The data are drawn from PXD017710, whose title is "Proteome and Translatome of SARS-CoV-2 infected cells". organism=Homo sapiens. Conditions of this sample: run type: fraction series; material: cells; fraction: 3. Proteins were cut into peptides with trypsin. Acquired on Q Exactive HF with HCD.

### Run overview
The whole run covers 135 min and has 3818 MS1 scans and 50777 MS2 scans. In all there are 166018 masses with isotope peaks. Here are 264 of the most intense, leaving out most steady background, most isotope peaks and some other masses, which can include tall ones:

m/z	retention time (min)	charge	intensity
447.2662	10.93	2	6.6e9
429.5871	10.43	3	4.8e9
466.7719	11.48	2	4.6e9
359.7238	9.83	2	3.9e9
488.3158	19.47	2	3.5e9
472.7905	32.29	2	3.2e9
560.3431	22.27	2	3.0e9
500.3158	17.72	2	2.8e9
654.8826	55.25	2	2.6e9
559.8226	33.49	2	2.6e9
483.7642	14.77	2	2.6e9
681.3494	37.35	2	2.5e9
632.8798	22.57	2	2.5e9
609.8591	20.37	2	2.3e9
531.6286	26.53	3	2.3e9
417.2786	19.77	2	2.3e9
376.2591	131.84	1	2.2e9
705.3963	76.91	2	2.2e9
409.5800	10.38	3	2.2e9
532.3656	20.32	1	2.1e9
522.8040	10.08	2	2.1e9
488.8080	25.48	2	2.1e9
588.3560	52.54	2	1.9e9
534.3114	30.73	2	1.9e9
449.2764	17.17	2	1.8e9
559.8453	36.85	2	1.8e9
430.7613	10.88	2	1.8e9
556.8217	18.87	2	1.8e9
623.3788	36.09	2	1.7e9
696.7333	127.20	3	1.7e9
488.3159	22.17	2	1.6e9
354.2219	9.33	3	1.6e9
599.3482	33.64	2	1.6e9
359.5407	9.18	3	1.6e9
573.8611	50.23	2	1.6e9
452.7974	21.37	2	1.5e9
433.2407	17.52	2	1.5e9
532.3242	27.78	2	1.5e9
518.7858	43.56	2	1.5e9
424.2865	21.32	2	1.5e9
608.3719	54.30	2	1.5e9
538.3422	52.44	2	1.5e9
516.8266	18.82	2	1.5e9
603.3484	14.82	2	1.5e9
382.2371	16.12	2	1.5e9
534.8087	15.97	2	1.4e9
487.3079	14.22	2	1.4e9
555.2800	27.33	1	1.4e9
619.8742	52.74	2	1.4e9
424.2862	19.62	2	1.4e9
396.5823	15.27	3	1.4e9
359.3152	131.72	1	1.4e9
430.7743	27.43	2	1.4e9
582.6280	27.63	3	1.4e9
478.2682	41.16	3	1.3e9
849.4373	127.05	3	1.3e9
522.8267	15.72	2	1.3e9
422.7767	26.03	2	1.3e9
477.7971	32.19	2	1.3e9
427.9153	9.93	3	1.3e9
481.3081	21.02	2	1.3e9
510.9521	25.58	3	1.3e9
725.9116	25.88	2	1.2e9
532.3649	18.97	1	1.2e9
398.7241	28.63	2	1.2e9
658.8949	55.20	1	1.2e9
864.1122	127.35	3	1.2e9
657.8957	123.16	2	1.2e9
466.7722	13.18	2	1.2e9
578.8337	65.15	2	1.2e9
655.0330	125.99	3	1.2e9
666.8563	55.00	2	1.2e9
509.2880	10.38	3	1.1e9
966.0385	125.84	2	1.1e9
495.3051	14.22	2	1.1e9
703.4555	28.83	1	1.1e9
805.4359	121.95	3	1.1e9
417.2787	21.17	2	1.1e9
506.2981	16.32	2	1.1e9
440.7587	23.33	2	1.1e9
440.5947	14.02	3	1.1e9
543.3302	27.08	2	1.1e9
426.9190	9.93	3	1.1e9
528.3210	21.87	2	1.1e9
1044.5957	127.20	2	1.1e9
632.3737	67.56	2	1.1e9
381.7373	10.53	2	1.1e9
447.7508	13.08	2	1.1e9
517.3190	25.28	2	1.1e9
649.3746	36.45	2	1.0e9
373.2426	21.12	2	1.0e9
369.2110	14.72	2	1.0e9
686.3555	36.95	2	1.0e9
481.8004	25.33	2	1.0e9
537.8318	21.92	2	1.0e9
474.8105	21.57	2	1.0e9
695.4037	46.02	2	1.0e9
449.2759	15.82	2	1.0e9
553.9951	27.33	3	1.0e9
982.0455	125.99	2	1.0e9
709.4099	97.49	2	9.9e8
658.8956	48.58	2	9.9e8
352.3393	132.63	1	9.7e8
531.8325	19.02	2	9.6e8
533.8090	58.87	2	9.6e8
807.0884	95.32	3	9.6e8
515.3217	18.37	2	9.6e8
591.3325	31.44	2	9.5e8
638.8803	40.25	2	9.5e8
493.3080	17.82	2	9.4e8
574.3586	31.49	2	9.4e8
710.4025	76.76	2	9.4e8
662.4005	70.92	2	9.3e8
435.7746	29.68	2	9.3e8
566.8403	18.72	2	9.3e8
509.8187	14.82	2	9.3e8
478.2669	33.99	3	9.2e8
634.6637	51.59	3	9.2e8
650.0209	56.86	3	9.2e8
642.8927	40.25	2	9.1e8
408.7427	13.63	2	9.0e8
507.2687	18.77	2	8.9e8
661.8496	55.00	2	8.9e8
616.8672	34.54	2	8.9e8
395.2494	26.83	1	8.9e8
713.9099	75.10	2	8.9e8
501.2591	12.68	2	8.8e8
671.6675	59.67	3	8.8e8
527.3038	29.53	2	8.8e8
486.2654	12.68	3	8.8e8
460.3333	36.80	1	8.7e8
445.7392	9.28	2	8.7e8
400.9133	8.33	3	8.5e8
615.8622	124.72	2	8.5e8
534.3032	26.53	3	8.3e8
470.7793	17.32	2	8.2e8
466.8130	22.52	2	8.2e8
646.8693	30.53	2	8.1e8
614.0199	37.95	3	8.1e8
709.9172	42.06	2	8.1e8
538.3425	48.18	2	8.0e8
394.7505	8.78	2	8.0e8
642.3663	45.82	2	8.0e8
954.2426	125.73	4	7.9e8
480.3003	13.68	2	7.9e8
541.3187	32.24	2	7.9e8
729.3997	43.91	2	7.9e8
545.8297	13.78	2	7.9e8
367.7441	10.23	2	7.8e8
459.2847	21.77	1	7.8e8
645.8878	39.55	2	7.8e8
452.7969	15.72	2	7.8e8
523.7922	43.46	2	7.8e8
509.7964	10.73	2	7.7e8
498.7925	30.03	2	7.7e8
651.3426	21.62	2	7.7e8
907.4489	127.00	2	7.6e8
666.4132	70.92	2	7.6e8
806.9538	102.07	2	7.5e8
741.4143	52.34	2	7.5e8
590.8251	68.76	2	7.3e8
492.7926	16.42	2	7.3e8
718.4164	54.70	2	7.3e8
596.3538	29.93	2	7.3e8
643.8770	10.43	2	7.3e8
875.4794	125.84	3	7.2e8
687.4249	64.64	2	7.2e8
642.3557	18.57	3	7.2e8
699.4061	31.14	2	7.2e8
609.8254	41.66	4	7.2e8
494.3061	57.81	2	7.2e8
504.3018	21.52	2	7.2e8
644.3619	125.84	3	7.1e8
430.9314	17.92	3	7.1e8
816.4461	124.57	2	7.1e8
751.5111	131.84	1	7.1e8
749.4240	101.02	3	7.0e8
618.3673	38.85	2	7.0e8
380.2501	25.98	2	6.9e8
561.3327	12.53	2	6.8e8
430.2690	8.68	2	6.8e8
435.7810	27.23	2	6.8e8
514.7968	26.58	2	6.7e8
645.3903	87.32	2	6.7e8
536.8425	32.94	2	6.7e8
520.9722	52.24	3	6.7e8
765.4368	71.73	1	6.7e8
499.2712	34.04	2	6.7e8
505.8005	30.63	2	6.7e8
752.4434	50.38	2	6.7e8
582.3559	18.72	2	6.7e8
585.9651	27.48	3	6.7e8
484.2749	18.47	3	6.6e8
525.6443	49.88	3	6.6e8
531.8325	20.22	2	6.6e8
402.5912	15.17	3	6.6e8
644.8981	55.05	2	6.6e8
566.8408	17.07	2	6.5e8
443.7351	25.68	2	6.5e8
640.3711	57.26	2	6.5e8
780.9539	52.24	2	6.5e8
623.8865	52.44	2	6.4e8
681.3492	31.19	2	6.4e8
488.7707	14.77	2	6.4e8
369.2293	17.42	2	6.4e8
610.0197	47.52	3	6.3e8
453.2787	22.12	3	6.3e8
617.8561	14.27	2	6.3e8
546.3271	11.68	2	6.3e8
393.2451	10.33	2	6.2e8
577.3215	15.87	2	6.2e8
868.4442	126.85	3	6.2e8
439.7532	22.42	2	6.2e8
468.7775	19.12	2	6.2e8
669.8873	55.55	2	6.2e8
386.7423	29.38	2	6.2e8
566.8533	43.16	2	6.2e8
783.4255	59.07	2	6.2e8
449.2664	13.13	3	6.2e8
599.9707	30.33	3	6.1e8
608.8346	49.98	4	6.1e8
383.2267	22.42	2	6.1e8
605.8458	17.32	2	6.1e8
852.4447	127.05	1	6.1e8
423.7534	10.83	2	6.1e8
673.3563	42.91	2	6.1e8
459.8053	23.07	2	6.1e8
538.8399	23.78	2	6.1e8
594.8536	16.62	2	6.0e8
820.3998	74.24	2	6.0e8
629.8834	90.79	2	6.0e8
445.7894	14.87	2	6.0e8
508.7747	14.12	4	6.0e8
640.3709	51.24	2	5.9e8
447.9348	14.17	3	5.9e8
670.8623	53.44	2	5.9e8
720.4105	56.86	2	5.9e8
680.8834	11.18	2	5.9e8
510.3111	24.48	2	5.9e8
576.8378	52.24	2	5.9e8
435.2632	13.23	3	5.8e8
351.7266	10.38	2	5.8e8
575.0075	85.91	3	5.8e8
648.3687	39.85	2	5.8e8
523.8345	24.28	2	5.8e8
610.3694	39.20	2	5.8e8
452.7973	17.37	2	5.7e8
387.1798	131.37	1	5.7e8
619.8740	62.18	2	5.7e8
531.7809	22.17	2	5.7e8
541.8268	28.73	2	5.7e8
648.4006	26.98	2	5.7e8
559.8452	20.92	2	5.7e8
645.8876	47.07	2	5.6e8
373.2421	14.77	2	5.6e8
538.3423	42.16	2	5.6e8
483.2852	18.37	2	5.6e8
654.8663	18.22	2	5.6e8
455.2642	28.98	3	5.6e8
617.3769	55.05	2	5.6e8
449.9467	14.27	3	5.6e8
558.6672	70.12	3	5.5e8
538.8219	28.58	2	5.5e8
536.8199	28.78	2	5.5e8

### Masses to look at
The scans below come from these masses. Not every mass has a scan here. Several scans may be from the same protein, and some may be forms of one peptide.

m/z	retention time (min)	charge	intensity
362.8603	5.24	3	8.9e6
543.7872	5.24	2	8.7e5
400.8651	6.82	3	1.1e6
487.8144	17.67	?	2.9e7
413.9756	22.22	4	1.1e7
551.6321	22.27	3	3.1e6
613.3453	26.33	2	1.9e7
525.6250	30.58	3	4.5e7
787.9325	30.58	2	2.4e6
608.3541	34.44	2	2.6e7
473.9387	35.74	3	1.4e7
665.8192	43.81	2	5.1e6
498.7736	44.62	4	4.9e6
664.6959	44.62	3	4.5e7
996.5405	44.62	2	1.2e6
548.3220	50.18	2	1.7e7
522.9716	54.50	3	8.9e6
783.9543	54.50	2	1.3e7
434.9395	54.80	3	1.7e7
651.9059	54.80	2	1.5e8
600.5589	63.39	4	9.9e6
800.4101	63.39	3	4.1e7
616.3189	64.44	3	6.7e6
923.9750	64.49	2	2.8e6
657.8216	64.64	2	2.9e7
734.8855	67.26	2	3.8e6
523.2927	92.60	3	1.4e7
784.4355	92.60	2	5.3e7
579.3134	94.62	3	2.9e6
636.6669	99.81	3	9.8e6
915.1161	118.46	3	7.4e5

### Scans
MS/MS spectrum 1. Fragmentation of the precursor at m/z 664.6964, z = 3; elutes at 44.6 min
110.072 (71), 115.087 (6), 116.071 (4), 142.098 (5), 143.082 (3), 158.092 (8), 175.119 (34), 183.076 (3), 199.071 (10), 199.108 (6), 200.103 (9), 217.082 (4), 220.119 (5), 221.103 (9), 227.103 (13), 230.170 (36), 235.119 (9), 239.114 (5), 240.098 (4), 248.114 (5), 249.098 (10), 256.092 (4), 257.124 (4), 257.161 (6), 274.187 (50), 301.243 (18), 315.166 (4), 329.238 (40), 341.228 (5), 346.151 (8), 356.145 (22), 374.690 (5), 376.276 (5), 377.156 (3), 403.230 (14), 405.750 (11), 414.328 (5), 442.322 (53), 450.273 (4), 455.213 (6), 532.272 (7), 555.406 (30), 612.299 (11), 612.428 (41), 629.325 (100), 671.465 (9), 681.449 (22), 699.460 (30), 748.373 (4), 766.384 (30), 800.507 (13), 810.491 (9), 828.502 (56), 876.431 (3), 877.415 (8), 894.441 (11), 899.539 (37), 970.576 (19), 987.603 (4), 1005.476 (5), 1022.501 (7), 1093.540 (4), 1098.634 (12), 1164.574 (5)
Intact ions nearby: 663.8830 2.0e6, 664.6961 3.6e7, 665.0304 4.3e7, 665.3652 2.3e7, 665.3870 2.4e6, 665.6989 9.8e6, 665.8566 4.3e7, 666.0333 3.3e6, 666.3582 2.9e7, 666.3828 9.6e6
Explained peaks: y5 629.325, immonium H 110.072, b6 828.502, b2 442.322, y2 274.187, b4 612.428, b1 329.238, b7 899.539, tag ion 230.170, y1 175.119, y6 766.384, b3 555.406, b5 699.460, b5-18 681.449, int. PEE 356.145, b8 970.576, a1 301.243, y3 403.230, a6 800.507, int. PE 227.103, b9 1098.634, y5-17 612.299, y7 894.441, int. SE-18 199.071, b6-18 810.491, a5 671.465, int. AQ 200.103, int. HP 235.119, y7-17 877.415, y1-17 158.092, y4 532.272, y8 1022.501, int. AA-28 115.087, int. PEEV 455.213, int. PE-28 199.108, y2-17 257.161, y6-18^2+ 374.690, a2 414.328, y8-17 1005.476, y10 1164.574, y9 1093.540, int. SE 217.082, y6-18 748.373, y5^2+ 315.166, int. QQ 257.124, y7-18 876.431, int. AA 143.082
Possible peptides: {"(+229.16)-VILGSEAAQQHPEEVR": 0.99}
From: Dipeptidyl peptidase 3 (DPP3, Q9NY33)

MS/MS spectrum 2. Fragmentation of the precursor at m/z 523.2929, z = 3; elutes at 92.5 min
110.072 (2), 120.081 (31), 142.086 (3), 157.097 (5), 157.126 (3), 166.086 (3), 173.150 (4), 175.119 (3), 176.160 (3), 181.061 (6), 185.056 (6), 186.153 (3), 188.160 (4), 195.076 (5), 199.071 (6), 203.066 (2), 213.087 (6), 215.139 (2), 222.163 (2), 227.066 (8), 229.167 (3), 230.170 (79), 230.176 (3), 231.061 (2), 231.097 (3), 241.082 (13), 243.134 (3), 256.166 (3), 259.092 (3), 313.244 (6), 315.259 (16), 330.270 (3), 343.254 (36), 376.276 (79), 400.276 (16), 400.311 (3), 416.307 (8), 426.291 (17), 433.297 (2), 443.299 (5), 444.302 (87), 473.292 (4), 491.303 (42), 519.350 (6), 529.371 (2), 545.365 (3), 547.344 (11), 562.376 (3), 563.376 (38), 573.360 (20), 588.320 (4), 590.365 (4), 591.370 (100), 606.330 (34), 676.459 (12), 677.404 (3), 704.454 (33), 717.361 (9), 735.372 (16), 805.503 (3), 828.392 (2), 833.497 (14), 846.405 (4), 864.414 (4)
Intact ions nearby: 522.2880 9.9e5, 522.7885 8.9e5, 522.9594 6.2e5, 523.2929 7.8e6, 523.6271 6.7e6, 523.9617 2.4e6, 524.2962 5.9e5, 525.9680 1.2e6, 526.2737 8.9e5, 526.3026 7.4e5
Explained peaks: b3 591.370, b2 444.302, y1 376.276, tag ion 230.170, y2 491.303, a3 563.376, b1 343.254, y3 606.330, b4 704.454, immonium F 120.081, b3-18 573.360, b2-18 426.291, y4 735.372, a1 315.259, b5 833.497, int. EE-18 241.082, a4 676.459, y4-18 717.361, a2 416.307, y5-18 846.405, y3-18 588.320, y2-18 473.292, y5 864.414, int. EE-28 231.097, int. EE 259.092, a5 805.503, int. LE 243.134, int. DD 231.061, int. LE-28 215.139, int. DD-28 203.066
Possible peptides: {"(+229.16)-LTFLEEDDK(+229.16)": 0.99}
From: Dipeptidyl peptidase 3 (DPP3, Q9NY33)

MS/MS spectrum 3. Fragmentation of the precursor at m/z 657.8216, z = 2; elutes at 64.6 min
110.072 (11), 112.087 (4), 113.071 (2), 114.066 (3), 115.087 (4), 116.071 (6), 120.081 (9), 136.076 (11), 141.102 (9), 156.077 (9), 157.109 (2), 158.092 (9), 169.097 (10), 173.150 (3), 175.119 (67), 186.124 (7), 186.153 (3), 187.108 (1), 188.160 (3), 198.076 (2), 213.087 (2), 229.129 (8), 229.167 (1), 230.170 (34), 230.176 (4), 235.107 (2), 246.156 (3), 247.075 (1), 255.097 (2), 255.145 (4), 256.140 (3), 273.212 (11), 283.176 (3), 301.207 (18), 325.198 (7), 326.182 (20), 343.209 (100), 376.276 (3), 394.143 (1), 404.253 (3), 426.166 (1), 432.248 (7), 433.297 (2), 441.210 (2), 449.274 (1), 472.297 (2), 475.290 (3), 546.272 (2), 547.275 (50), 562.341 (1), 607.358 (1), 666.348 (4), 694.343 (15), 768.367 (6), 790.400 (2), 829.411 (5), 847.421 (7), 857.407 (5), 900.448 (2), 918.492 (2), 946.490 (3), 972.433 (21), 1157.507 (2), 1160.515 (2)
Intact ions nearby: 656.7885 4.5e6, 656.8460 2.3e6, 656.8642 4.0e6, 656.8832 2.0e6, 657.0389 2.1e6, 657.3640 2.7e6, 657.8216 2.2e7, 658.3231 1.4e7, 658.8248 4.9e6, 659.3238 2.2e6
Explained peaks: y3 343.209, y1 175.119, b3 547.275, tag ion 230.170, b6 972.433, y3-17 326.182, b1 301.207, b4 694.343, a1 273.212, immonium Y 136.076, int. PA 169.097, y1-17 158.092, int. PA-28 141.102, immonium F 120.081, y2-17 229.129, y3-18 325.198, b2 432.248, y6 768.367, b5 857.407, a5 829.411, a4 666.348, immonium R-17 112.087, a2 404.253, y2 246.156, y1-18 157.109, y4-17 441.210, int. DP 213.087, int. DFY 426.166, int. MD 247.075, int. MDF 394.143
Possible peptides: {"(+229.16)-AMDFYDPAR": 0.99}
From: Bifunctional 3'-phosphoadenosine 5'-phosphosulfate synthase 2 (PAPSS2, O95340)

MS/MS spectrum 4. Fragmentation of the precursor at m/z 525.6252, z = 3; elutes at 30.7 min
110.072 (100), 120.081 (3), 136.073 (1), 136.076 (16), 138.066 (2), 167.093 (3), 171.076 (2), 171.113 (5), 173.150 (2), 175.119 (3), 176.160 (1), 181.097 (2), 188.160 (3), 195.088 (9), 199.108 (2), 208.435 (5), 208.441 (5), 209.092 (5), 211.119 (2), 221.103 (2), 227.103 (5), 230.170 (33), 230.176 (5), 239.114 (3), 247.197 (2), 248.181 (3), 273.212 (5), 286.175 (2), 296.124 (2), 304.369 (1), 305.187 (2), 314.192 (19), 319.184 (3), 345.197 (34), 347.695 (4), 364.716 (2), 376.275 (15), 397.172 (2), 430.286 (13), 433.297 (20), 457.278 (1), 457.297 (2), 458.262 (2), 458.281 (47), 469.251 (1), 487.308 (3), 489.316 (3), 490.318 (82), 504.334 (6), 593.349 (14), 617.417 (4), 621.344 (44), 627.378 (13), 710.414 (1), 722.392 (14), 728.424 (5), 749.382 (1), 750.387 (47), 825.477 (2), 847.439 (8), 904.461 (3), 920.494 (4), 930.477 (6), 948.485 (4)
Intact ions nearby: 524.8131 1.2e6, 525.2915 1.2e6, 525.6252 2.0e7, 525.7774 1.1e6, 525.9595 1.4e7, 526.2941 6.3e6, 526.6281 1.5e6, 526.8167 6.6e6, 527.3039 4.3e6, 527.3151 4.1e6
Explained peaks: immonium H 110.072, y3 490.318, b4 750.387, b2 458.281, b3 621.344, b1 345.197, tag ion 230.170, y2 433.297, y4^2+ 314.192, immonium Y 136.076, y1 376.275, a4 722.392, a3 593.349, y4 627.378, a2 430.286, int. HG 195.088, b5 847.439, b6-18 930.477, int. EP 227.103, y5 728.424, int. EP-18 209.092, int. PT-28 171.113, a6 920.494, b6 948.485, int. HG-28 167.093, int. TH 239.114, y6 825.477, int. PT 199.108, int. TH-18 221.103, y5^2+ 364.716, int. PT-18 181.097, int. TH-28 211.119, y7-17^2+ 469.251, y5-18 710.414
Possible peptides: {"(+229.16)-DLYEPTHGGK(+229.16)": 0.99}
From: Bifunctional 3'-phosphoadenosine 5'-phosphosulfate synthase 2 (PAPSS2, O95340)

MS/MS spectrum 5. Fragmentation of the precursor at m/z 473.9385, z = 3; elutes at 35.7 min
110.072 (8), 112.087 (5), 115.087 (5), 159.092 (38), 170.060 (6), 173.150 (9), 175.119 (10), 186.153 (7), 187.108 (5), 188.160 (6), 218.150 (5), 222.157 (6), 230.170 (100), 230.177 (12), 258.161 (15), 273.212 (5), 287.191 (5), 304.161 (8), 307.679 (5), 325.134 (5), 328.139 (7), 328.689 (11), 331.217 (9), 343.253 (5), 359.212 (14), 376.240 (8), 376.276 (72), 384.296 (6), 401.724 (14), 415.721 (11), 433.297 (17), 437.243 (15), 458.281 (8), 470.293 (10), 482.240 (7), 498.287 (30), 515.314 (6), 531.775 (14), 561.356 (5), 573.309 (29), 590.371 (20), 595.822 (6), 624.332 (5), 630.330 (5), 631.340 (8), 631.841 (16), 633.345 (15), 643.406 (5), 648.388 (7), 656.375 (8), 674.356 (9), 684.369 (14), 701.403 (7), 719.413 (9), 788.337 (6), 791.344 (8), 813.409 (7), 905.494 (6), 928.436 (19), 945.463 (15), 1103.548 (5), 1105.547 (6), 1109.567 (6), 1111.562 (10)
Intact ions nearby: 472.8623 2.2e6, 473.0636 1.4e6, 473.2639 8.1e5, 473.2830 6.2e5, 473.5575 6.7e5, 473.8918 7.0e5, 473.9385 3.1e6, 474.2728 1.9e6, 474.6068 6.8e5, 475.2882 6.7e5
Explained peaks: tag ion 230.170, y1 376.276, immonium W 159.092, b2-17 498.287, y3 590.371, b5-17 928.436, b2^2+ 258.161, b5 945.463, b3-17 684.369, b1 359.212, b4^2+ 415.721, y4 719.413, a1 331.217, b4-17 813.409, y4-18 701.403, b2 515.314, y5 905.494, immonium R-17 112.087
Possible peptides: {"(+229.16)-ERWEDVK(+229.16)": 0.99}
From: MAP kinase-activated protein kinase 2 (MAPKAPK2, P49137)

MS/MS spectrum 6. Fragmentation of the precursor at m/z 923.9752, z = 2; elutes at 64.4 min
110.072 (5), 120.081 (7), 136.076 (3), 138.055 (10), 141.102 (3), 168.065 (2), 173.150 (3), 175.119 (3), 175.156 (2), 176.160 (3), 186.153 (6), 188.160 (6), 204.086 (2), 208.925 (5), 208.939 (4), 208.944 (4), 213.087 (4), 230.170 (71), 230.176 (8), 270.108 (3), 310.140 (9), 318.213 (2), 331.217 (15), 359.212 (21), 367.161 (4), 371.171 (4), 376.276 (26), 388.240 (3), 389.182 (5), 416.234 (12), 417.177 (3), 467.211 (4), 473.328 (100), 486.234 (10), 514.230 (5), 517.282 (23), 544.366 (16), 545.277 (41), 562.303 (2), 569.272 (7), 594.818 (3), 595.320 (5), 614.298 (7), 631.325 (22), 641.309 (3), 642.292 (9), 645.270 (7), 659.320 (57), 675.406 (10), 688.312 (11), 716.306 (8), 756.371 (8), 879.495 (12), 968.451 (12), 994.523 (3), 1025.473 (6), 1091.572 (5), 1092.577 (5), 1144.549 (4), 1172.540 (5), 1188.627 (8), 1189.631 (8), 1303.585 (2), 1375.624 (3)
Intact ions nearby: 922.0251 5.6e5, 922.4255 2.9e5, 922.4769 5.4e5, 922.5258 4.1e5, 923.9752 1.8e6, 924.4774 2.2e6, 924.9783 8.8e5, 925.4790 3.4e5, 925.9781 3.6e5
Explained peaks: y2 473.328, tag ion 230.170, b4 659.320, b3 545.277, y1 376.276, a3 517.282, a4 631.325, b1 359.212, y3 544.366, a1 331.217, y6 879.495, b2 416.234, b7 968.451, y4 675.406, int. PPD 310.140, b4-17 642.292, b5 756.371, y9 iso1 1189.631, y9 1188.627, int. PPDGFM 645.270, immonium F 120.081, b8 1025.473, b9 1172.540, y8 iso1 1092.577, int. PPDGF 514.230, y8 1091.572, int. PPDG 367.161, a9 1144.549, int. PD 213.087, y9^2+ 594.818, int. PDG 270.108, y7 994.523, a2 388.240, b4-18 641.309, int. PDGF 417.177, b10 1303.585
Possible peptides: {"(+229.16)-EGENPPDGFMAPK(+229.16)": 0.99}
From: Bifunctional 3'-phosphoadenosine 5'-phosphosulfate synthase 2 (PAPSS2, O95340)

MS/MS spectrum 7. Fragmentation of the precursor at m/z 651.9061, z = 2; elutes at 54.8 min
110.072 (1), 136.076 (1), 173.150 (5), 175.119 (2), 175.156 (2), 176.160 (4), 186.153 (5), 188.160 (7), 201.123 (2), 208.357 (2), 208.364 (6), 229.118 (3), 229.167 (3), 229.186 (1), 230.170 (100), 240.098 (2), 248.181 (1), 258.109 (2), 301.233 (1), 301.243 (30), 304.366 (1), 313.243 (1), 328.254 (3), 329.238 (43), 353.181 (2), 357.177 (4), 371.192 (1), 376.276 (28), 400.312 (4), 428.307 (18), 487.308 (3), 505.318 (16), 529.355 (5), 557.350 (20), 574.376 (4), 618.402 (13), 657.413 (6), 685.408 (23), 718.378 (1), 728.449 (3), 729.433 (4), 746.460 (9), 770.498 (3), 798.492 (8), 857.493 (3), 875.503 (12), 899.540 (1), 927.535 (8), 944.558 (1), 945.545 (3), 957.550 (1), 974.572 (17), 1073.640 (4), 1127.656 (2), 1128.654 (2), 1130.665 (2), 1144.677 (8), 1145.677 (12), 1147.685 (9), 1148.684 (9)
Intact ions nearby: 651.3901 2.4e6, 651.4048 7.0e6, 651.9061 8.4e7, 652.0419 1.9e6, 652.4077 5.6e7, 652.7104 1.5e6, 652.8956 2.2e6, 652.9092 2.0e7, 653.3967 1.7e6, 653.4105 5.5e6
Explained peaks: tag ion 230.170, b1 329.238, a1 301.243, y1 376.276, b4 685.408, b3 557.350, b2 428.307, y6 974.572, y2 505.318, y3 618.402, y5 875.503, y4 746.460, b5 798.492, b6 927.535, a4 657.413, a3 529.355, int. VEQ 357.177, a2 400.312, y4-17 729.433, a5 770.498, y5-18 857.493, y4-18 728.449, y2-18 487.308, int. VE 229.118, int. EQ-18 240.098, int. EQ 258.109, int. EQL-18 353.181, int. VE-28 201.123, a6 899.540, int. EQL 371.192, y6-17 957.550
Possible peptides: {"(+229.16)-VVEQLEK(+229.16)": 0.99}
From: Dipeptidyl peptidase 3 (DPP3, Q9NY33)

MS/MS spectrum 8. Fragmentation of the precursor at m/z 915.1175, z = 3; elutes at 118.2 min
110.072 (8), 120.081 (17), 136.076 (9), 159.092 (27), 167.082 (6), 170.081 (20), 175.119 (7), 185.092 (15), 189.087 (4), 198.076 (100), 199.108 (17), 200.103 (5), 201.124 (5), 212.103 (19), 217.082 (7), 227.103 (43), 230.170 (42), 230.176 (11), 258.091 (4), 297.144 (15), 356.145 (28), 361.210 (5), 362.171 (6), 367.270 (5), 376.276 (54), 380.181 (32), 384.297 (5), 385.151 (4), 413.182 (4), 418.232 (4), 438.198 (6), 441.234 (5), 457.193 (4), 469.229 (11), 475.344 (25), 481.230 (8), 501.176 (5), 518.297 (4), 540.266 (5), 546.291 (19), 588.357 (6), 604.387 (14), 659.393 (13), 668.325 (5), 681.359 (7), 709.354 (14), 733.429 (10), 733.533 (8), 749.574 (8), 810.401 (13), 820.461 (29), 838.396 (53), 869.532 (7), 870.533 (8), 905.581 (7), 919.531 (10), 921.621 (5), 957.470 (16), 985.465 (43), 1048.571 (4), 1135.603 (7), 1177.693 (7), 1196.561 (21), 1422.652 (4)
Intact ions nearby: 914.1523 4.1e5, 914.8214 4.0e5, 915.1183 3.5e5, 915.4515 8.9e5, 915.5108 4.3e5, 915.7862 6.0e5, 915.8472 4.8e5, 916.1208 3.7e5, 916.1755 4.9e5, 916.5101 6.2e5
Explained peaks: y1 376.276, b5 838.396, b6 985.465, tag ion 230.170, y5 820.461, immonium W 159.092, y2 475.344, b8 1196.561, b3 546.291, immonium F 120.081, a6 957.470, y3 604.387, b4 709.354, a5 810.401, y4 733.429, y6 919.531, immonium Y 136.076, y8 1135.603, a4 681.359, int. PNPE 438.198, b1 361.210, int. PEW 413.182, b10 1422.652, b2 418.232, y7 1048.571, a3 518.297
Possible peptides: {"(+229.16)-MGQYEFPNPEWSEVSEEVK(+229.16)": 0.99}
From: MAP kinase-activated protein kinase 2 (MAPKAPK2, P49137)

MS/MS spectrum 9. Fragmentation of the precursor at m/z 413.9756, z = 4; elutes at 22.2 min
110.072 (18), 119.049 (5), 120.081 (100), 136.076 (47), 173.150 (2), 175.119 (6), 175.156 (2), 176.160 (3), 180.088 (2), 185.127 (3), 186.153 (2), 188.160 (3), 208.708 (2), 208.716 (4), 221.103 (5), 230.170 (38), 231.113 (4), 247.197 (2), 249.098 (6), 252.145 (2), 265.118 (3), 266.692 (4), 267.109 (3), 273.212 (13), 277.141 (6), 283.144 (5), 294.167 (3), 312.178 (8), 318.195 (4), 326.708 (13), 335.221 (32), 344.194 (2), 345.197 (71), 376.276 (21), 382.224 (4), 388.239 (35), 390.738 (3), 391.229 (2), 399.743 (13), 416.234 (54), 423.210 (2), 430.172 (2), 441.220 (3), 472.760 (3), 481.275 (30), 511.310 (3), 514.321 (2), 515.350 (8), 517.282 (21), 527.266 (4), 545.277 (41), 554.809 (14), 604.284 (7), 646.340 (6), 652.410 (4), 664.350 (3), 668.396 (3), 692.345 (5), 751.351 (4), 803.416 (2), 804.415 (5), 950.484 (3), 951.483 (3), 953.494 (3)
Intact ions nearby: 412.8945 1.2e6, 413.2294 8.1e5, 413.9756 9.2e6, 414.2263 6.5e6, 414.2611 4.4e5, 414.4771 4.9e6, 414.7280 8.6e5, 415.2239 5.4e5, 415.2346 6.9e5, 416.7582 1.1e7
Explained peaks: immonium F 120.081, b1 345.197, b2 416.234, immonium Y 136.076, b3 545.277, tag ion 230.170, a2 388.239, y3^2+ 335.221, y5^2+ 481.275, y1 376.276, a3 517.282, immonium H 110.072, y6^2+ 554.809, y3-17^2+ 326.708, y4^2+ 399.743, y2-17 515.350, int. EH-18 249.098, y8-17^2+ 646.340, b4 692.345, y3-17 652.410, b3-18 527.266, y2^2+ 266.692, int. HR 294.167, a4 664.350, y4-18^2+ 390.738, int. EH 267.109, y5-17^2+ 472.760, y4-17^2+ 391.229, int. YEH 430.172, int. EHR 423.210
Possible peptides: {"(+229.16)-DAEFYEHRK(+229.16)": 0.99}
From: Bifunctional 3'-phosphoadenosine 5'-phosphosulfate synthase 2 (PAPSS2, O95340)

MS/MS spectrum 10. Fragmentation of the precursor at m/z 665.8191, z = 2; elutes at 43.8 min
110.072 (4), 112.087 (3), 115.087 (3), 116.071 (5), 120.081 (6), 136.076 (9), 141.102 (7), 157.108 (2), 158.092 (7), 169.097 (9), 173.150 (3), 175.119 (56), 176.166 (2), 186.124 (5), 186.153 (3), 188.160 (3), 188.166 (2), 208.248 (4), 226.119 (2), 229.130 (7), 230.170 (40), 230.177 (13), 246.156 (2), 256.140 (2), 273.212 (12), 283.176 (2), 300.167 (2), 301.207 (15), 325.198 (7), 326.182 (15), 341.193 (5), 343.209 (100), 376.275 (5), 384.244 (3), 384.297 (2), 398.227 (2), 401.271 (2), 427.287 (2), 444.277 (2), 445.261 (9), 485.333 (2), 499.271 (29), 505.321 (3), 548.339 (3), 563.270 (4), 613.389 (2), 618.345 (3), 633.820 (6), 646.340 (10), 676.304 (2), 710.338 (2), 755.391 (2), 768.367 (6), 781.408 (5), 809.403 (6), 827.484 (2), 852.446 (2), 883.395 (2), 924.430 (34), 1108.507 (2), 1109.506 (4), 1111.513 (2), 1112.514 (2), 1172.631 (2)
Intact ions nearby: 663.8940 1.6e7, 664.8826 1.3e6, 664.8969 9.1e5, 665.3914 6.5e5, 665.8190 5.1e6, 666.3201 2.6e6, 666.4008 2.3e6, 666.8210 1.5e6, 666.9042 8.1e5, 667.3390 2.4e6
Relative to scan 3, this peptide measures about 16.00 Da heavier. Recurring here: that scan's b1, y1, y2, y3 and y6. Moved by the same mass: scan 3's b3 to 563.270, b4 to 710.338.
Explained peaks: y3 343.209, y1 175.119, tag ion 230.170, b6-64 924.430, b3-64 499.271, b1 301.207, y3-17 326.182, a1 273.212, b4-64 646.340, int. PA 169.097, immonium Y 136.076, y2-17 229.130, int. PA-28 141.102, y1-17 158.092, y3-18 325.198, immonium F 120.081, y6 768.367, precursor-64^2+ 633.820, b5-64 809.403, b3 563.270, b2-64 384.244, immonium R-17 112.087, b4 710.338, y2 246.156, y1-18 157.108, y7 883.395
Possible peptides: {"(+229.16)-AM(+15.99)DFYDPAR": 0.99}
From: Bifunctional 3'-phosphoadenosine 5'-phosphosulfate synthase 2 (PAPSS2, O95340)

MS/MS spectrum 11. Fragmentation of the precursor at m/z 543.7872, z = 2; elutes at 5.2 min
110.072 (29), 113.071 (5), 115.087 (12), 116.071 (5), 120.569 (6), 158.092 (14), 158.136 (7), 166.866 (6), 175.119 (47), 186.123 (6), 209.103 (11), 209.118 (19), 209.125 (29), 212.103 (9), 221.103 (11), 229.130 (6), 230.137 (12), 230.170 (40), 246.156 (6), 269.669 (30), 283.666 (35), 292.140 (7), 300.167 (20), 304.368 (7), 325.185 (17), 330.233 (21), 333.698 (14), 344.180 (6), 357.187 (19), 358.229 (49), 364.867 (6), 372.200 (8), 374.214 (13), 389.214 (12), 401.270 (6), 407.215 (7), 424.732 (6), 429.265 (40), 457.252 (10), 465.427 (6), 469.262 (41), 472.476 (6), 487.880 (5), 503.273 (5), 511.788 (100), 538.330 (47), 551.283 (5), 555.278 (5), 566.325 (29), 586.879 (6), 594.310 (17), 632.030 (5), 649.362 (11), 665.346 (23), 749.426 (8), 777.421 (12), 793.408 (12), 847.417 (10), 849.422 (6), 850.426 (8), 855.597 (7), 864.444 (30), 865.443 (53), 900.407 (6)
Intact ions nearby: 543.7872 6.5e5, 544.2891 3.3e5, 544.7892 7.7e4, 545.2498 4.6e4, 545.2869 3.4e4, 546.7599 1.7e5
Explained peaks: precursor-64^2+ 511.788, b1 358.229, y1 175.119, a3 538.330, b2 429.265, tag ion 230.170, b3 566.325, immonium H 110.072, y6-64 665.346, a1 330.233, b4^2+ 357.187, y5-64 594.310, y1-17 158.092, y3 374.214, b5-64 777.421, b4-64 649.362, y4-64 457.252, a2 401.270, y2-17 229.130, y2 246.156
Possible peptides: {"(+229.16)-QAHM(+15.99)QAR": 0.99}
From: Dipeptidyl peptidase 3 (DPP3, Q9NY33)

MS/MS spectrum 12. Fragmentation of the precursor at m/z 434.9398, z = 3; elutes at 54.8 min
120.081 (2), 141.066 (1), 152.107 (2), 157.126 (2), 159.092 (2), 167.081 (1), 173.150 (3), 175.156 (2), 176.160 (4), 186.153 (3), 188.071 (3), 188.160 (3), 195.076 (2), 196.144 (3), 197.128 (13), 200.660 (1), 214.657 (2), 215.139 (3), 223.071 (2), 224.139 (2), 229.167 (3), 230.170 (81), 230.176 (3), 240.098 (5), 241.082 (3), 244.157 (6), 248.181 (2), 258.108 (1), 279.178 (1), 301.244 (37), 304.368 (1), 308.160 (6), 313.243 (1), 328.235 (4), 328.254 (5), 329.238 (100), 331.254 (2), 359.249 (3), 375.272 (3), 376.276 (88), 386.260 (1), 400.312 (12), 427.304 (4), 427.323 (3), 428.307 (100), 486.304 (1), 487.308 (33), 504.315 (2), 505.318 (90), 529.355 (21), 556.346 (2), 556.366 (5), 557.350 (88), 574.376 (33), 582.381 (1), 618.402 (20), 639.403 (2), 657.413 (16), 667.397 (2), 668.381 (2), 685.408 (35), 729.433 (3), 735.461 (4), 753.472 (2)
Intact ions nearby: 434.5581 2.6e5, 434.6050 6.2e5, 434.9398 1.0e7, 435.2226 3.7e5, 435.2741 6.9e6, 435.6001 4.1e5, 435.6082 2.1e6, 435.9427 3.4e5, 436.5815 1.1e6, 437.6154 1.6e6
The same neutral mass as scan 7, in a different charge state and at about the same time. Recurring here: that scan's b1, b2, b3, b4, y1, y2 and y3.
Explained peaks: b2 428.307, b1 329.238, y2 505.318, b3 557.350, y1 376.276, tag ion 230.170, a1 301.244, b4 685.408, y2-18 487.308, a3 529.355, y3 618.402, a4 657.413, a2 400.312, y2-18^2+ 244.157, int. EQ-18 240.098, y1-17 359.249, y4-17 729.433, b4-17 668.381, b4-18 667.397, int. EQ 258.108
Possible peptides: {"(+229.16)-VVEQLEK(+229.16)": 0.99}
From: Dipeptidyl peptidase 3 (DPP3, Q9NY33)

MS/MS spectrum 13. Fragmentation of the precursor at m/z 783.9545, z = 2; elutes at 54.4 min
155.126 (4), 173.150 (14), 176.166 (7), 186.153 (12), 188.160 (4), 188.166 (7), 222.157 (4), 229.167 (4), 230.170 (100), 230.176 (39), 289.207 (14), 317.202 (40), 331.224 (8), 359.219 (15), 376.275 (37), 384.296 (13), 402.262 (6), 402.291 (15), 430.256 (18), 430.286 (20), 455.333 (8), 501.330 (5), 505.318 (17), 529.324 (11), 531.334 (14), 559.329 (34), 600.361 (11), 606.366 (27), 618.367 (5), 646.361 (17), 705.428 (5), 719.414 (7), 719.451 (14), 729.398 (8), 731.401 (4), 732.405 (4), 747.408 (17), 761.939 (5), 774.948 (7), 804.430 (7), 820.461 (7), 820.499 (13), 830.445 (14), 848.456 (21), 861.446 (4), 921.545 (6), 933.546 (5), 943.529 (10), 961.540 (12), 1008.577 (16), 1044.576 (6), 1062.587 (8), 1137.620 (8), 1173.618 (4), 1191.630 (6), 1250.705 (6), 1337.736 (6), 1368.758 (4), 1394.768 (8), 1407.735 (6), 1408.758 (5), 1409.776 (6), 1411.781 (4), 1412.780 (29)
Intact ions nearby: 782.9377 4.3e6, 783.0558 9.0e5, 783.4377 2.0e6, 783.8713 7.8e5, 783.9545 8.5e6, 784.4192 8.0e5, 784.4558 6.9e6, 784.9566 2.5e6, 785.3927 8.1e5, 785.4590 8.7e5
Explained peaks: tag ion 230.170, b1 317.202, y1 376.275, b3 559.329, y3 606.366, b6 848.456, b2 430.286, b5 747.408, b4 646.361, y2 505.318, y7 1008.577, a2 402.291, a1 289.207, a3 531.334, y4 719.451, b6-18 830.445, y5 820.499, b7 961.540, b7-18 943.529, b5-18 729.398, y8 1137.620, b8 1062.587, a5 719.414, precursor-18^2+ 774.948, a6 820.461, b9 1191.630, y9 1250.705, y6 921.545, b8-18 1044.576, a4 618.367, a7 933.546, b9-18 1173.618
Possible peptides: {"(+229.16)-SLESTTLTEK(+229.16)": 0.99}
From: Cysteine and glycine-rich protein 2 (CSRP2, Q16527)

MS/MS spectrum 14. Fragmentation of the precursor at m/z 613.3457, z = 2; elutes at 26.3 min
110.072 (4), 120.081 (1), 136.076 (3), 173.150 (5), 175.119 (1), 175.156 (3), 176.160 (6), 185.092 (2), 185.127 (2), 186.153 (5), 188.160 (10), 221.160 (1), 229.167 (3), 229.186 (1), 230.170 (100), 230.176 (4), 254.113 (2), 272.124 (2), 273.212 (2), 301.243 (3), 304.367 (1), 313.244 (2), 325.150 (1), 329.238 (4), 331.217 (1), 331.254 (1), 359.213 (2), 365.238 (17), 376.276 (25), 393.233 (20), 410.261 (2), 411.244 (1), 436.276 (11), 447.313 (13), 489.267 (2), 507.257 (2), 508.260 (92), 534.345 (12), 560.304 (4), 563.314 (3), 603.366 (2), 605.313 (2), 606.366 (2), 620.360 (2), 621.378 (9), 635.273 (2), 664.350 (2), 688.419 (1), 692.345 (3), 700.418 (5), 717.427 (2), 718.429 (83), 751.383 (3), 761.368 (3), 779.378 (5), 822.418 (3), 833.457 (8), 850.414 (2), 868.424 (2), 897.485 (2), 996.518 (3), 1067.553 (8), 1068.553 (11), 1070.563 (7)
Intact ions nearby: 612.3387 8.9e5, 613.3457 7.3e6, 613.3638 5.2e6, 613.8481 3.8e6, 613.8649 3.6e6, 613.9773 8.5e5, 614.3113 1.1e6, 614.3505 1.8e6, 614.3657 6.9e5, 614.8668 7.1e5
Explained peaks: tag ion 230.170, b2 508.260, y5 718.429, y1 376.276, b1 393.233, a1 365.238, y2 447.313, y3 534.345, y4 621.378, y6 833.457, b5 779.378, y5-18 700.418, b4 692.345, immonium Y 136.076, a5 751.383, b5-18 761.368, a6 822.418, int. PS 185.092, int. PSS 272.124, a4 664.350, b6 850.414, b3 605.313, y4-18 603.366, int. PSS-18 254.113
Possible peptides: {"(+229.16)-YDPSSAK(+229.16)": 0.99}
From: Carbonic anhydrase 13 (CA13, Q8N1Q1)

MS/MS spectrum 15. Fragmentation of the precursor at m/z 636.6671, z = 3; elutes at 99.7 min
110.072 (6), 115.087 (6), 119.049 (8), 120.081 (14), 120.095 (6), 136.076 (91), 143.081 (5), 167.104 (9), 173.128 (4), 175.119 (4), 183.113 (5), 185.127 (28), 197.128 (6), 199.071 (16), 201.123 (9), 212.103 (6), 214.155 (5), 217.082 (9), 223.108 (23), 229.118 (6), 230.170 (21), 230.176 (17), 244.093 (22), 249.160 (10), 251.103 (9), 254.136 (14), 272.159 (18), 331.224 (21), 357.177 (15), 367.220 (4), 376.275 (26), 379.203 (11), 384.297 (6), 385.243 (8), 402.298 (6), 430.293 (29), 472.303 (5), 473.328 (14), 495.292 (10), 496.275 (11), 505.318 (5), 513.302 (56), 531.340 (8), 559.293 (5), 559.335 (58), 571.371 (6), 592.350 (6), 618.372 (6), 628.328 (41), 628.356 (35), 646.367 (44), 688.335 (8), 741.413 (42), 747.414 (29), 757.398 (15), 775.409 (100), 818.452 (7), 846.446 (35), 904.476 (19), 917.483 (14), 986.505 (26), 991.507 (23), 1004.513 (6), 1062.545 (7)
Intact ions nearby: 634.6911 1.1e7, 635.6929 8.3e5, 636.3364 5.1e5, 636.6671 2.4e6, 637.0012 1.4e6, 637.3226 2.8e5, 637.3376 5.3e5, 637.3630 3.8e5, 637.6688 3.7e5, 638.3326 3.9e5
Explained peaks: none
Possible peptides: unidentified

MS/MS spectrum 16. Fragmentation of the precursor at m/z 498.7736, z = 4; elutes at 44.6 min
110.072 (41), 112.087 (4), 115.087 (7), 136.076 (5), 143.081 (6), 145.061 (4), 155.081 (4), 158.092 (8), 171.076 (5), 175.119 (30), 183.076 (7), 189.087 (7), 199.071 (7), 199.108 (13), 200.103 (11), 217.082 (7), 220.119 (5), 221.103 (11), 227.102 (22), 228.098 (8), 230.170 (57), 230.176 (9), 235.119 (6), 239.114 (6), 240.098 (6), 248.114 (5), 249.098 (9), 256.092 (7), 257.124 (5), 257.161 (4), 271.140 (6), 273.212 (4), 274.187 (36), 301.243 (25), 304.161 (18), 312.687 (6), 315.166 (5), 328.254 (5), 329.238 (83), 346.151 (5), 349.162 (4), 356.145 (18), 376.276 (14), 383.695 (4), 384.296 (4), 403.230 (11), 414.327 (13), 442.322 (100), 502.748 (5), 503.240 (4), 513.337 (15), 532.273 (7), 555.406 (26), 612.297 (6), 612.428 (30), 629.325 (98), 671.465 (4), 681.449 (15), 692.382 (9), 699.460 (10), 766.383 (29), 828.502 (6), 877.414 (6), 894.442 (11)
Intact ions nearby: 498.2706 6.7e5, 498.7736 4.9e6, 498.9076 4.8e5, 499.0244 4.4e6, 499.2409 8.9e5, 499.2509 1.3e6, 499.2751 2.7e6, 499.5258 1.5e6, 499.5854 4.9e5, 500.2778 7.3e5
Same neutral mass as scan 1, in a different charge state and at about the same time. Recurring here: that scan's y1, y2, y3, y4, y5, y5^2+, y6 and y7.
Explained peaks: b2 442.322, y5 629.325, b1 329.238, tag ion 230.170, immonium H 110.072, y2 274.187, b4 612.428, y1 175.119, y6 766.383, b3 555.406, a1 301.243, int. PE 227.102, int. PEE 356.145, b5-18 681.449, int. PE-28 199.108, a2 414.327, y3 403.230, y7 894.442, int. AQ 200.103, b5 699.460, y1-17 158.092, int. SE-18 199.071, y4 532.273, int. AA-28 115.087, int. SE 217.082, int. SE-28 189.087, int. AAQ 271.140, int. AA 143.081, y5-17 612.297, y7-17 877.414, int. HP 235.119, b6 828.502, y5^2+ 315.166, int. QQ 257.124, y8-18^2+ 502.748, y8-17^2+ 503.240, a5 671.465, y6^2+ 383.695, immonium R-17 112.087, y2-17 257.161, int. GS 145.061
Possible peptides: {"(+229.16)-VILGSEAAQQHPEEVR": 0.99}
From: Dipeptidyl peptidase 3 (DPP3, Q9NY33)

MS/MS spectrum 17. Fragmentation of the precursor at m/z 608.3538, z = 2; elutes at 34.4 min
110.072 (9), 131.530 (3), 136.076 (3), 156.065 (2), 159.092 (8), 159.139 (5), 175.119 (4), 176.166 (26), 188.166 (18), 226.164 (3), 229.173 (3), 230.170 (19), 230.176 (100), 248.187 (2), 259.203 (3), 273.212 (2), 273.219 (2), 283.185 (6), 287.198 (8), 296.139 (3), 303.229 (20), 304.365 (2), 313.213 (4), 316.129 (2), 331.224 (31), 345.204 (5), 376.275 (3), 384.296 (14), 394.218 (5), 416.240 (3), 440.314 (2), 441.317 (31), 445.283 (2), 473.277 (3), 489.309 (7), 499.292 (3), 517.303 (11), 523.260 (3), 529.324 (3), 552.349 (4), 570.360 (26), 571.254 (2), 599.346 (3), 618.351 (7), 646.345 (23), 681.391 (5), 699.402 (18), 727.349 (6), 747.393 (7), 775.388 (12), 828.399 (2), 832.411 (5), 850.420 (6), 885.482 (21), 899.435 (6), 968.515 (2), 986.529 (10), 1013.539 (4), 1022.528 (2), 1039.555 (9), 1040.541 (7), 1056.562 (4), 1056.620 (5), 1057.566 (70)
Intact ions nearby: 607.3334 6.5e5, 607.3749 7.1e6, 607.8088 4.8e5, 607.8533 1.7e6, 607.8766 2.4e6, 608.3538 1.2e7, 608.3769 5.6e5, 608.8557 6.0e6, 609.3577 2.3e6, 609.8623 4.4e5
Explained peaks: none
Possible peptides: no peptide assigned

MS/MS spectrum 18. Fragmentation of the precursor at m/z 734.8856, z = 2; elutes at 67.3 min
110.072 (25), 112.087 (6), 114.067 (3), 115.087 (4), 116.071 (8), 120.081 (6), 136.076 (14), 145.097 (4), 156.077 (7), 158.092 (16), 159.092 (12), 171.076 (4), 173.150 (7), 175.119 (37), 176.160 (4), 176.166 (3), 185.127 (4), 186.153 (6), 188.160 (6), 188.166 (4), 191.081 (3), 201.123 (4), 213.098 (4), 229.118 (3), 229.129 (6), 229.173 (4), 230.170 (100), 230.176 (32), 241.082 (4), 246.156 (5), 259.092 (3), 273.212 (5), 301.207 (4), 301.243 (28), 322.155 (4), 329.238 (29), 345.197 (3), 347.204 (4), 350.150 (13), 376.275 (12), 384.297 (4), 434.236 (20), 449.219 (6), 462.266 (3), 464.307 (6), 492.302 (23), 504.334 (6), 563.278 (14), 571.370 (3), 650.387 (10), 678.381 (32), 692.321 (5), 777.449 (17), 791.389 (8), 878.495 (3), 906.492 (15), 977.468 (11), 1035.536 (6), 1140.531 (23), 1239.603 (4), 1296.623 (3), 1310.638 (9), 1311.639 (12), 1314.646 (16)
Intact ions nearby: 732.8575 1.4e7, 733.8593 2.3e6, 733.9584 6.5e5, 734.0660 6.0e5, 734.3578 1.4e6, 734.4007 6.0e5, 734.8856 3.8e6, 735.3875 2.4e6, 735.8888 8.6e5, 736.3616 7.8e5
Explained peaks: tag ion 230.170, y1 175.119, b3 678.381, b1 329.238, a1 301.243, b2 492.302, y9 1140.531, y4 434.236, b4 777.449, y1-17 158.092, b5 906.492, y5 563.278, immonium Y 136.076, int. YW 350.150, immonium W 159.092, y8 977.468, a3 650.387, y7 791.389, b6 1035.536, y2-17 229.129, immonium R-17 112.087, a2 464.307, int. YWV 449.219, y2 246.156, y6 692.321, int. YW-28 322.155, y3 347.204, int. EE-18 241.082, int. VE-28 201.123, int. EE 259.092, a5 878.495, int. VE 229.118
Possible peptides: {"(+229.16)-VYWVEESTAR": 0.99}
From: Phosphatidylinositol 4-kinase alpha (PI4KA, P42356)

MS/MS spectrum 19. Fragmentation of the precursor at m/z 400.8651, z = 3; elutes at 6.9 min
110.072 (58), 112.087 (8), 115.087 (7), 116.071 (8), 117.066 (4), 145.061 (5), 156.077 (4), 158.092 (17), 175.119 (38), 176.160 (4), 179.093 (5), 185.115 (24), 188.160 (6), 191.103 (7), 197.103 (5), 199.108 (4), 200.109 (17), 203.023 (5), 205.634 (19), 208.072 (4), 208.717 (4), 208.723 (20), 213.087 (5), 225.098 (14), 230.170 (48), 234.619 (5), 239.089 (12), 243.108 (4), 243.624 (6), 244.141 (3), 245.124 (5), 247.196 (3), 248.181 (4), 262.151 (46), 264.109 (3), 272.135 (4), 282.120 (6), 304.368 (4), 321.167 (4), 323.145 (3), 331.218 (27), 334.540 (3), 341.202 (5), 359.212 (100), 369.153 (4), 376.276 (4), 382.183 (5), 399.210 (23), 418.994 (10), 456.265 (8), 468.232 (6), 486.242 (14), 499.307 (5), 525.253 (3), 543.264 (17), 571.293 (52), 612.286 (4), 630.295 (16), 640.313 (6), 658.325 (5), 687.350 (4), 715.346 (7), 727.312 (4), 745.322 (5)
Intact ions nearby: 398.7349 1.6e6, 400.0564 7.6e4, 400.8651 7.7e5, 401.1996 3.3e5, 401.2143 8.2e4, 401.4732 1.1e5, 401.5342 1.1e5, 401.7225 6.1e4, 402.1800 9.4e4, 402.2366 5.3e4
Explained peaks: b1 359.212, immonium H 110.072, b3 571.293, tag ion 230.170, y2 262.151, y1 175.119, a1 331.218, y3 399.210, y5 543.264, y3^2+ 200.109, y1-17 158.092, y6 630.295, int. SH 225.098, y4 486.242, immonium R-17 112.087, b2 456.265, y3-18^2+ 191.103, b5 715.346, int. GSH 282.120, b4-18 640.313, y4^2+ 243.624, y4-18 468.232, y3-17 382.183, y7 745.322, int. SG 145.061, b4 658.325, int. SH-28 197.103, int. PD 213.087, y2-17 245.124, y4-18^2+ 234.619, int. SG-28 117.066, y7-18 727.312, int. SGSH 369.153, y6-18 612.286, y5^2+ 272.135, a5 687.350, y2-18 244.141, int. GSH-18 264.109, y5-18 525.253
Possible peptides: {"(+229.16)-EPDSGSHSR": 0.99}
From: WW domain-containing transcription regulator protein 1 (WWTR1, Q9GZV5)

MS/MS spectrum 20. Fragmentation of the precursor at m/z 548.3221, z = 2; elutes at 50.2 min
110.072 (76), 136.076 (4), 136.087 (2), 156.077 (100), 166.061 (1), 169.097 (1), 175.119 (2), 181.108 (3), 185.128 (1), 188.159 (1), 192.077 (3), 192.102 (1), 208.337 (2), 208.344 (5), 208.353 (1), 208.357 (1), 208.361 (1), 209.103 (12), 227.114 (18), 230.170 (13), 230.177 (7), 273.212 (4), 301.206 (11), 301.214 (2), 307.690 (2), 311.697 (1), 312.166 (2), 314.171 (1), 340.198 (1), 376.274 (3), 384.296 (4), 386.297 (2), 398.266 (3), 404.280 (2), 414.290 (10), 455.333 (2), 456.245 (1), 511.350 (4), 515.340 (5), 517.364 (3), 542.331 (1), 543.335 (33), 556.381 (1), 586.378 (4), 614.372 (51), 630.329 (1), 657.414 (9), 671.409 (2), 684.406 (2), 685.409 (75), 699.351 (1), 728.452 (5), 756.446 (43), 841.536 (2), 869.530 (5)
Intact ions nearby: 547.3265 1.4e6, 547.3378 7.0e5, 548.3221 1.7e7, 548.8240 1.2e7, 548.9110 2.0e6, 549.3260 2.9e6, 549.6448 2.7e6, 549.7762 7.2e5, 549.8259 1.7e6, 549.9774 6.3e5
Explained peaks: y1 156.077, immonium H 110.072, b5 685.409, b4 614.372, b6 756.446, b3 543.335, y2 227.114, tag ion 230.170, y2-18 209.103, b1 301.206, b2 414.290, a5 657.414, a6 728.452, b7 869.530, a3 515.340, a1 273.212, a4 586.378, a2 386.297, a7 841.536, y3 340.198, int. LEA 314.171, int. AL 185.128
Possible peptides: {"(+229.16)-ALEAAALAH": 0.99}
From: MAP kinase-activated protein kinase 2 (MAPKAPK2, P49137)

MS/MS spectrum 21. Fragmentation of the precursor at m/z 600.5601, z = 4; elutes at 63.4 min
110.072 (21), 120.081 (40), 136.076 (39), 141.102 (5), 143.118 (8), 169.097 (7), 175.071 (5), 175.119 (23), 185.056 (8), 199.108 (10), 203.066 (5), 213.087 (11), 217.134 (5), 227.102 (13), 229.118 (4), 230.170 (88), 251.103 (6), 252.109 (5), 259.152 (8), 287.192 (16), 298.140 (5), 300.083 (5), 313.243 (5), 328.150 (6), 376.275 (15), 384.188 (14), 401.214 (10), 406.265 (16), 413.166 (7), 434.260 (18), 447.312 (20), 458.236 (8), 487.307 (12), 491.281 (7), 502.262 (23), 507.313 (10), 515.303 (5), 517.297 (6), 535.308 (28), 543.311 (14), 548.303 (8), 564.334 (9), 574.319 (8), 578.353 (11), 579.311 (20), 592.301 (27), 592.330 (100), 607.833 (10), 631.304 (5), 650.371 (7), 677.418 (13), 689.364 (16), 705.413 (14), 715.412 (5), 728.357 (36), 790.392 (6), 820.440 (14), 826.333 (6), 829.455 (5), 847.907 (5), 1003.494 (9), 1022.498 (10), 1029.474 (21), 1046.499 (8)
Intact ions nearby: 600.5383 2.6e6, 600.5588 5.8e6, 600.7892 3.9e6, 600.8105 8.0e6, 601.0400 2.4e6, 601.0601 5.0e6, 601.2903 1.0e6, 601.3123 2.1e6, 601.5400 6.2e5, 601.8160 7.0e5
Explained peaks: b4 592.330, tag ion 230.170, immonium F 120.081, immonium Y 136.076, y6 728.357, b3 535.308, y1 175.119, y4 502.262, b2 434.260, b1 287.192, y9^2+ 689.364, a2 406.265, y7^2+ 543.311, y3-17 384.188, b6 820.440, b5 705.413, a5 677.418, int. PE 227.102, int. EK(+229.16) 487.307, y8^2+ 607.833, y3 401.214, a3 507.313, int. TP 199.108, b8 1022.498, a4 564.334, int. DS-18 185.056, b4-18 574.319, int. YEK(+229.16) 650.371, int. PET 328.150, y11^2+ 790.392, b3-18 517.297, int. DS 203.066, y5 631.304, int. DS-28 175.071, y12^2+ 847.907, int. ID 229.118
Possible peptides: {"(+229.16)-GFTGIDSDYEK(+229.16)PETPER": 0.99}
From: Bifunctional 3'-phosphoadenosine 5'-phosphosulfate synthase 2 (PAPSS2, O95340)

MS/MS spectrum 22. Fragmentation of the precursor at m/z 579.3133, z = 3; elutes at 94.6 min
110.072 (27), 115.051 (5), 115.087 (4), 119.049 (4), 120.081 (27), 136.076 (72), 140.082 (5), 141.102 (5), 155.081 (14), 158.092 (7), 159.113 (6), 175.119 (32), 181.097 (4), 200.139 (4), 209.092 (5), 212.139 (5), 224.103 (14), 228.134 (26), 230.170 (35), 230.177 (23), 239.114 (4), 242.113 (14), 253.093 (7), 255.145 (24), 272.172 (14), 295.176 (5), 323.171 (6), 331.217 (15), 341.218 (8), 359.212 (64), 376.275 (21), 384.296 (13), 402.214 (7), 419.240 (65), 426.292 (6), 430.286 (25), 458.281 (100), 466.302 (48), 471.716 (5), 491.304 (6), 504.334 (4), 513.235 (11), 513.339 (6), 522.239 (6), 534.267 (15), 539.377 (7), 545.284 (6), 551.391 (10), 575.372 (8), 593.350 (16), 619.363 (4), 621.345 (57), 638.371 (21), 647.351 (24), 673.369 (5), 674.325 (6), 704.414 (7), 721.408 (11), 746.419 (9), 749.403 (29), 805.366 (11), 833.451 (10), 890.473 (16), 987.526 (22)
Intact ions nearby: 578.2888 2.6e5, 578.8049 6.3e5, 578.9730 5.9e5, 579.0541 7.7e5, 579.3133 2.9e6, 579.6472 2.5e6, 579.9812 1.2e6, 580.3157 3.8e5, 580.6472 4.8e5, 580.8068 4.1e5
Explained peaks: b2 458.281, immonium Y 136.076, y3 419.240, b1 359.212, b3 621.345, tag ion 230.170, y1 175.119, b4 749.403, immonium F 120.081, a2 430.286, y2-17 255.145, y5 647.351, y9 987.526, a3 593.350, y8 890.473, y4 534.267, a1 331.217, int. PG 155.081, y2 272.172, int. PGS 242.113, int. PGS-18 224.103, a4 721.408, y7 833.451, y6 746.419, y3-17 402.214, y1-17 158.092
Possible peptides: {"(+229.16)-EVYQPGSVLDFPR": 0.99}
From: Guanine nucleotide-binding protein-like 1 (GNL1, P36915)

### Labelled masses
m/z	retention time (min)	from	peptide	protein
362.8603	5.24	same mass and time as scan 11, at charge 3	(+229.16)-QAHM(+15.99)QAR	DPP3
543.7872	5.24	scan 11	(+229.16)-QAHM(+15.99)QAR	DPP3
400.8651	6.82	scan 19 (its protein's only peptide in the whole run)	(+229.16)-EPDSGSHSR	WWTR1 (rests on one peptide)
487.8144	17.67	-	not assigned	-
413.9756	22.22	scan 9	(+229.16)-DAEFYEHRK(+229.16)	PAPSS2
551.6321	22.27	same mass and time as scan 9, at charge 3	(+229.16)-DAEFYEHRK(+229.16)	PAPSS2
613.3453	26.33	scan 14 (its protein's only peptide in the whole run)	(+229.16)-YDPSSAK(+229.16)	CA13 (rests on one peptide)
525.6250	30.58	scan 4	(+229.16)-DLYEPTHGGK(+229.16)	PAPSS2
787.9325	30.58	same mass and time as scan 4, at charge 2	(+229.16)-DLYEPTHGGK(+229.16)	PAPSS2
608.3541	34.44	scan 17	not assigned	-
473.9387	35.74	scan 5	(+229.16)-ERWEDVK(+229.16)	MAPKAPK2
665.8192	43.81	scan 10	(+229.16)-AM(+15.99)DFYDPAR	PAPSS2
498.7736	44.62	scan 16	(+229.16)-VILGSEAAQQHPEEVR	DPP3
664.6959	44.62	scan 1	(+229.16)-VILGSEAAQQHPEEVR	DPP3
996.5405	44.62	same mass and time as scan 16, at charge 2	(+229.16)-VILGSEAAQQHPEEVR	DPP3
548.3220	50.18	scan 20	(+229.16)-ALEAAALAH	MAPKAPK2
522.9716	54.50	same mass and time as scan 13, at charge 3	(+229.16)-SLESTTLTEK(+229.16)	CSRP2
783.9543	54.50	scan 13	(+229.16)-SLESTTLTEK(+229.16)	CSRP2
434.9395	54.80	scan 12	(+229.16)-VVEQLEK(+229.16)	DPP3
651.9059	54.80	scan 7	(+229.16)-VVEQLEK(+229.16)	DPP3
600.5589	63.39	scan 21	(+229.16)-GFTGIDSDYEK(+229.16)PETPER	PAPSS2
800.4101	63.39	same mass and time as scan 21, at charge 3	(+229.16)-GFTGIDSDYEK(+229.16)PETPER	PAPSS2
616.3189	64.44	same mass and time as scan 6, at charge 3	(+229.16)-EGENPPDGFMAPK(+229.16)	PAPSS2
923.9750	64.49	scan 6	(+229.16)-EGENPPDGFMAPK(+229.16)	PAPSS2
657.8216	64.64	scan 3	(+229.16)-AMDFYDPAR	PAPSS2
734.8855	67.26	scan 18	(+229.16)-VYWVEESTAR	PI4KA
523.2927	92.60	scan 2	(+229.16)-LTFLEEDDK(+229.16)	DPP3
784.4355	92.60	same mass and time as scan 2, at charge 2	(+229.16)-LTFLEEDDK(+229.16)	DPP3
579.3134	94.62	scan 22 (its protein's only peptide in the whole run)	(+229.16)-EVYQPGSVLDFPR	GNL1 (rests on one peptide)
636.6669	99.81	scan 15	not assigned	-
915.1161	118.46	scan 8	(+229.16)-MGQYEFPNPEWSEVSEEVK(+229.16)	MAPKAPK2

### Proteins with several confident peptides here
- Scans 1, 2, 7, 11, 12 and 16: 4 peptides of Dipeptidyl peptidase 3 (DPP3, Q9NY33). These scans cover residues 126-141, 258-264, 424-432 and 566-572 of its 737 residues.
- Scans 3, 4, 6, 9, 10 and 21: 5 peptides of Bifunctional 3'-phosphoadenosine 5'-phosphosulfate synthase 2 (PAPSS2, O95340). These scans cover residues 174-190, 330-338, 525-534, 561-569 and 587-599 of its 614 residues.
- Scans 5, 8 and 20: 3 peptides of MAP kinase-activated protein kinase 2 (MAPKAPK2, P49137). These scans cover residues 281-299, 347-353 and 392-400 of its 400 residues.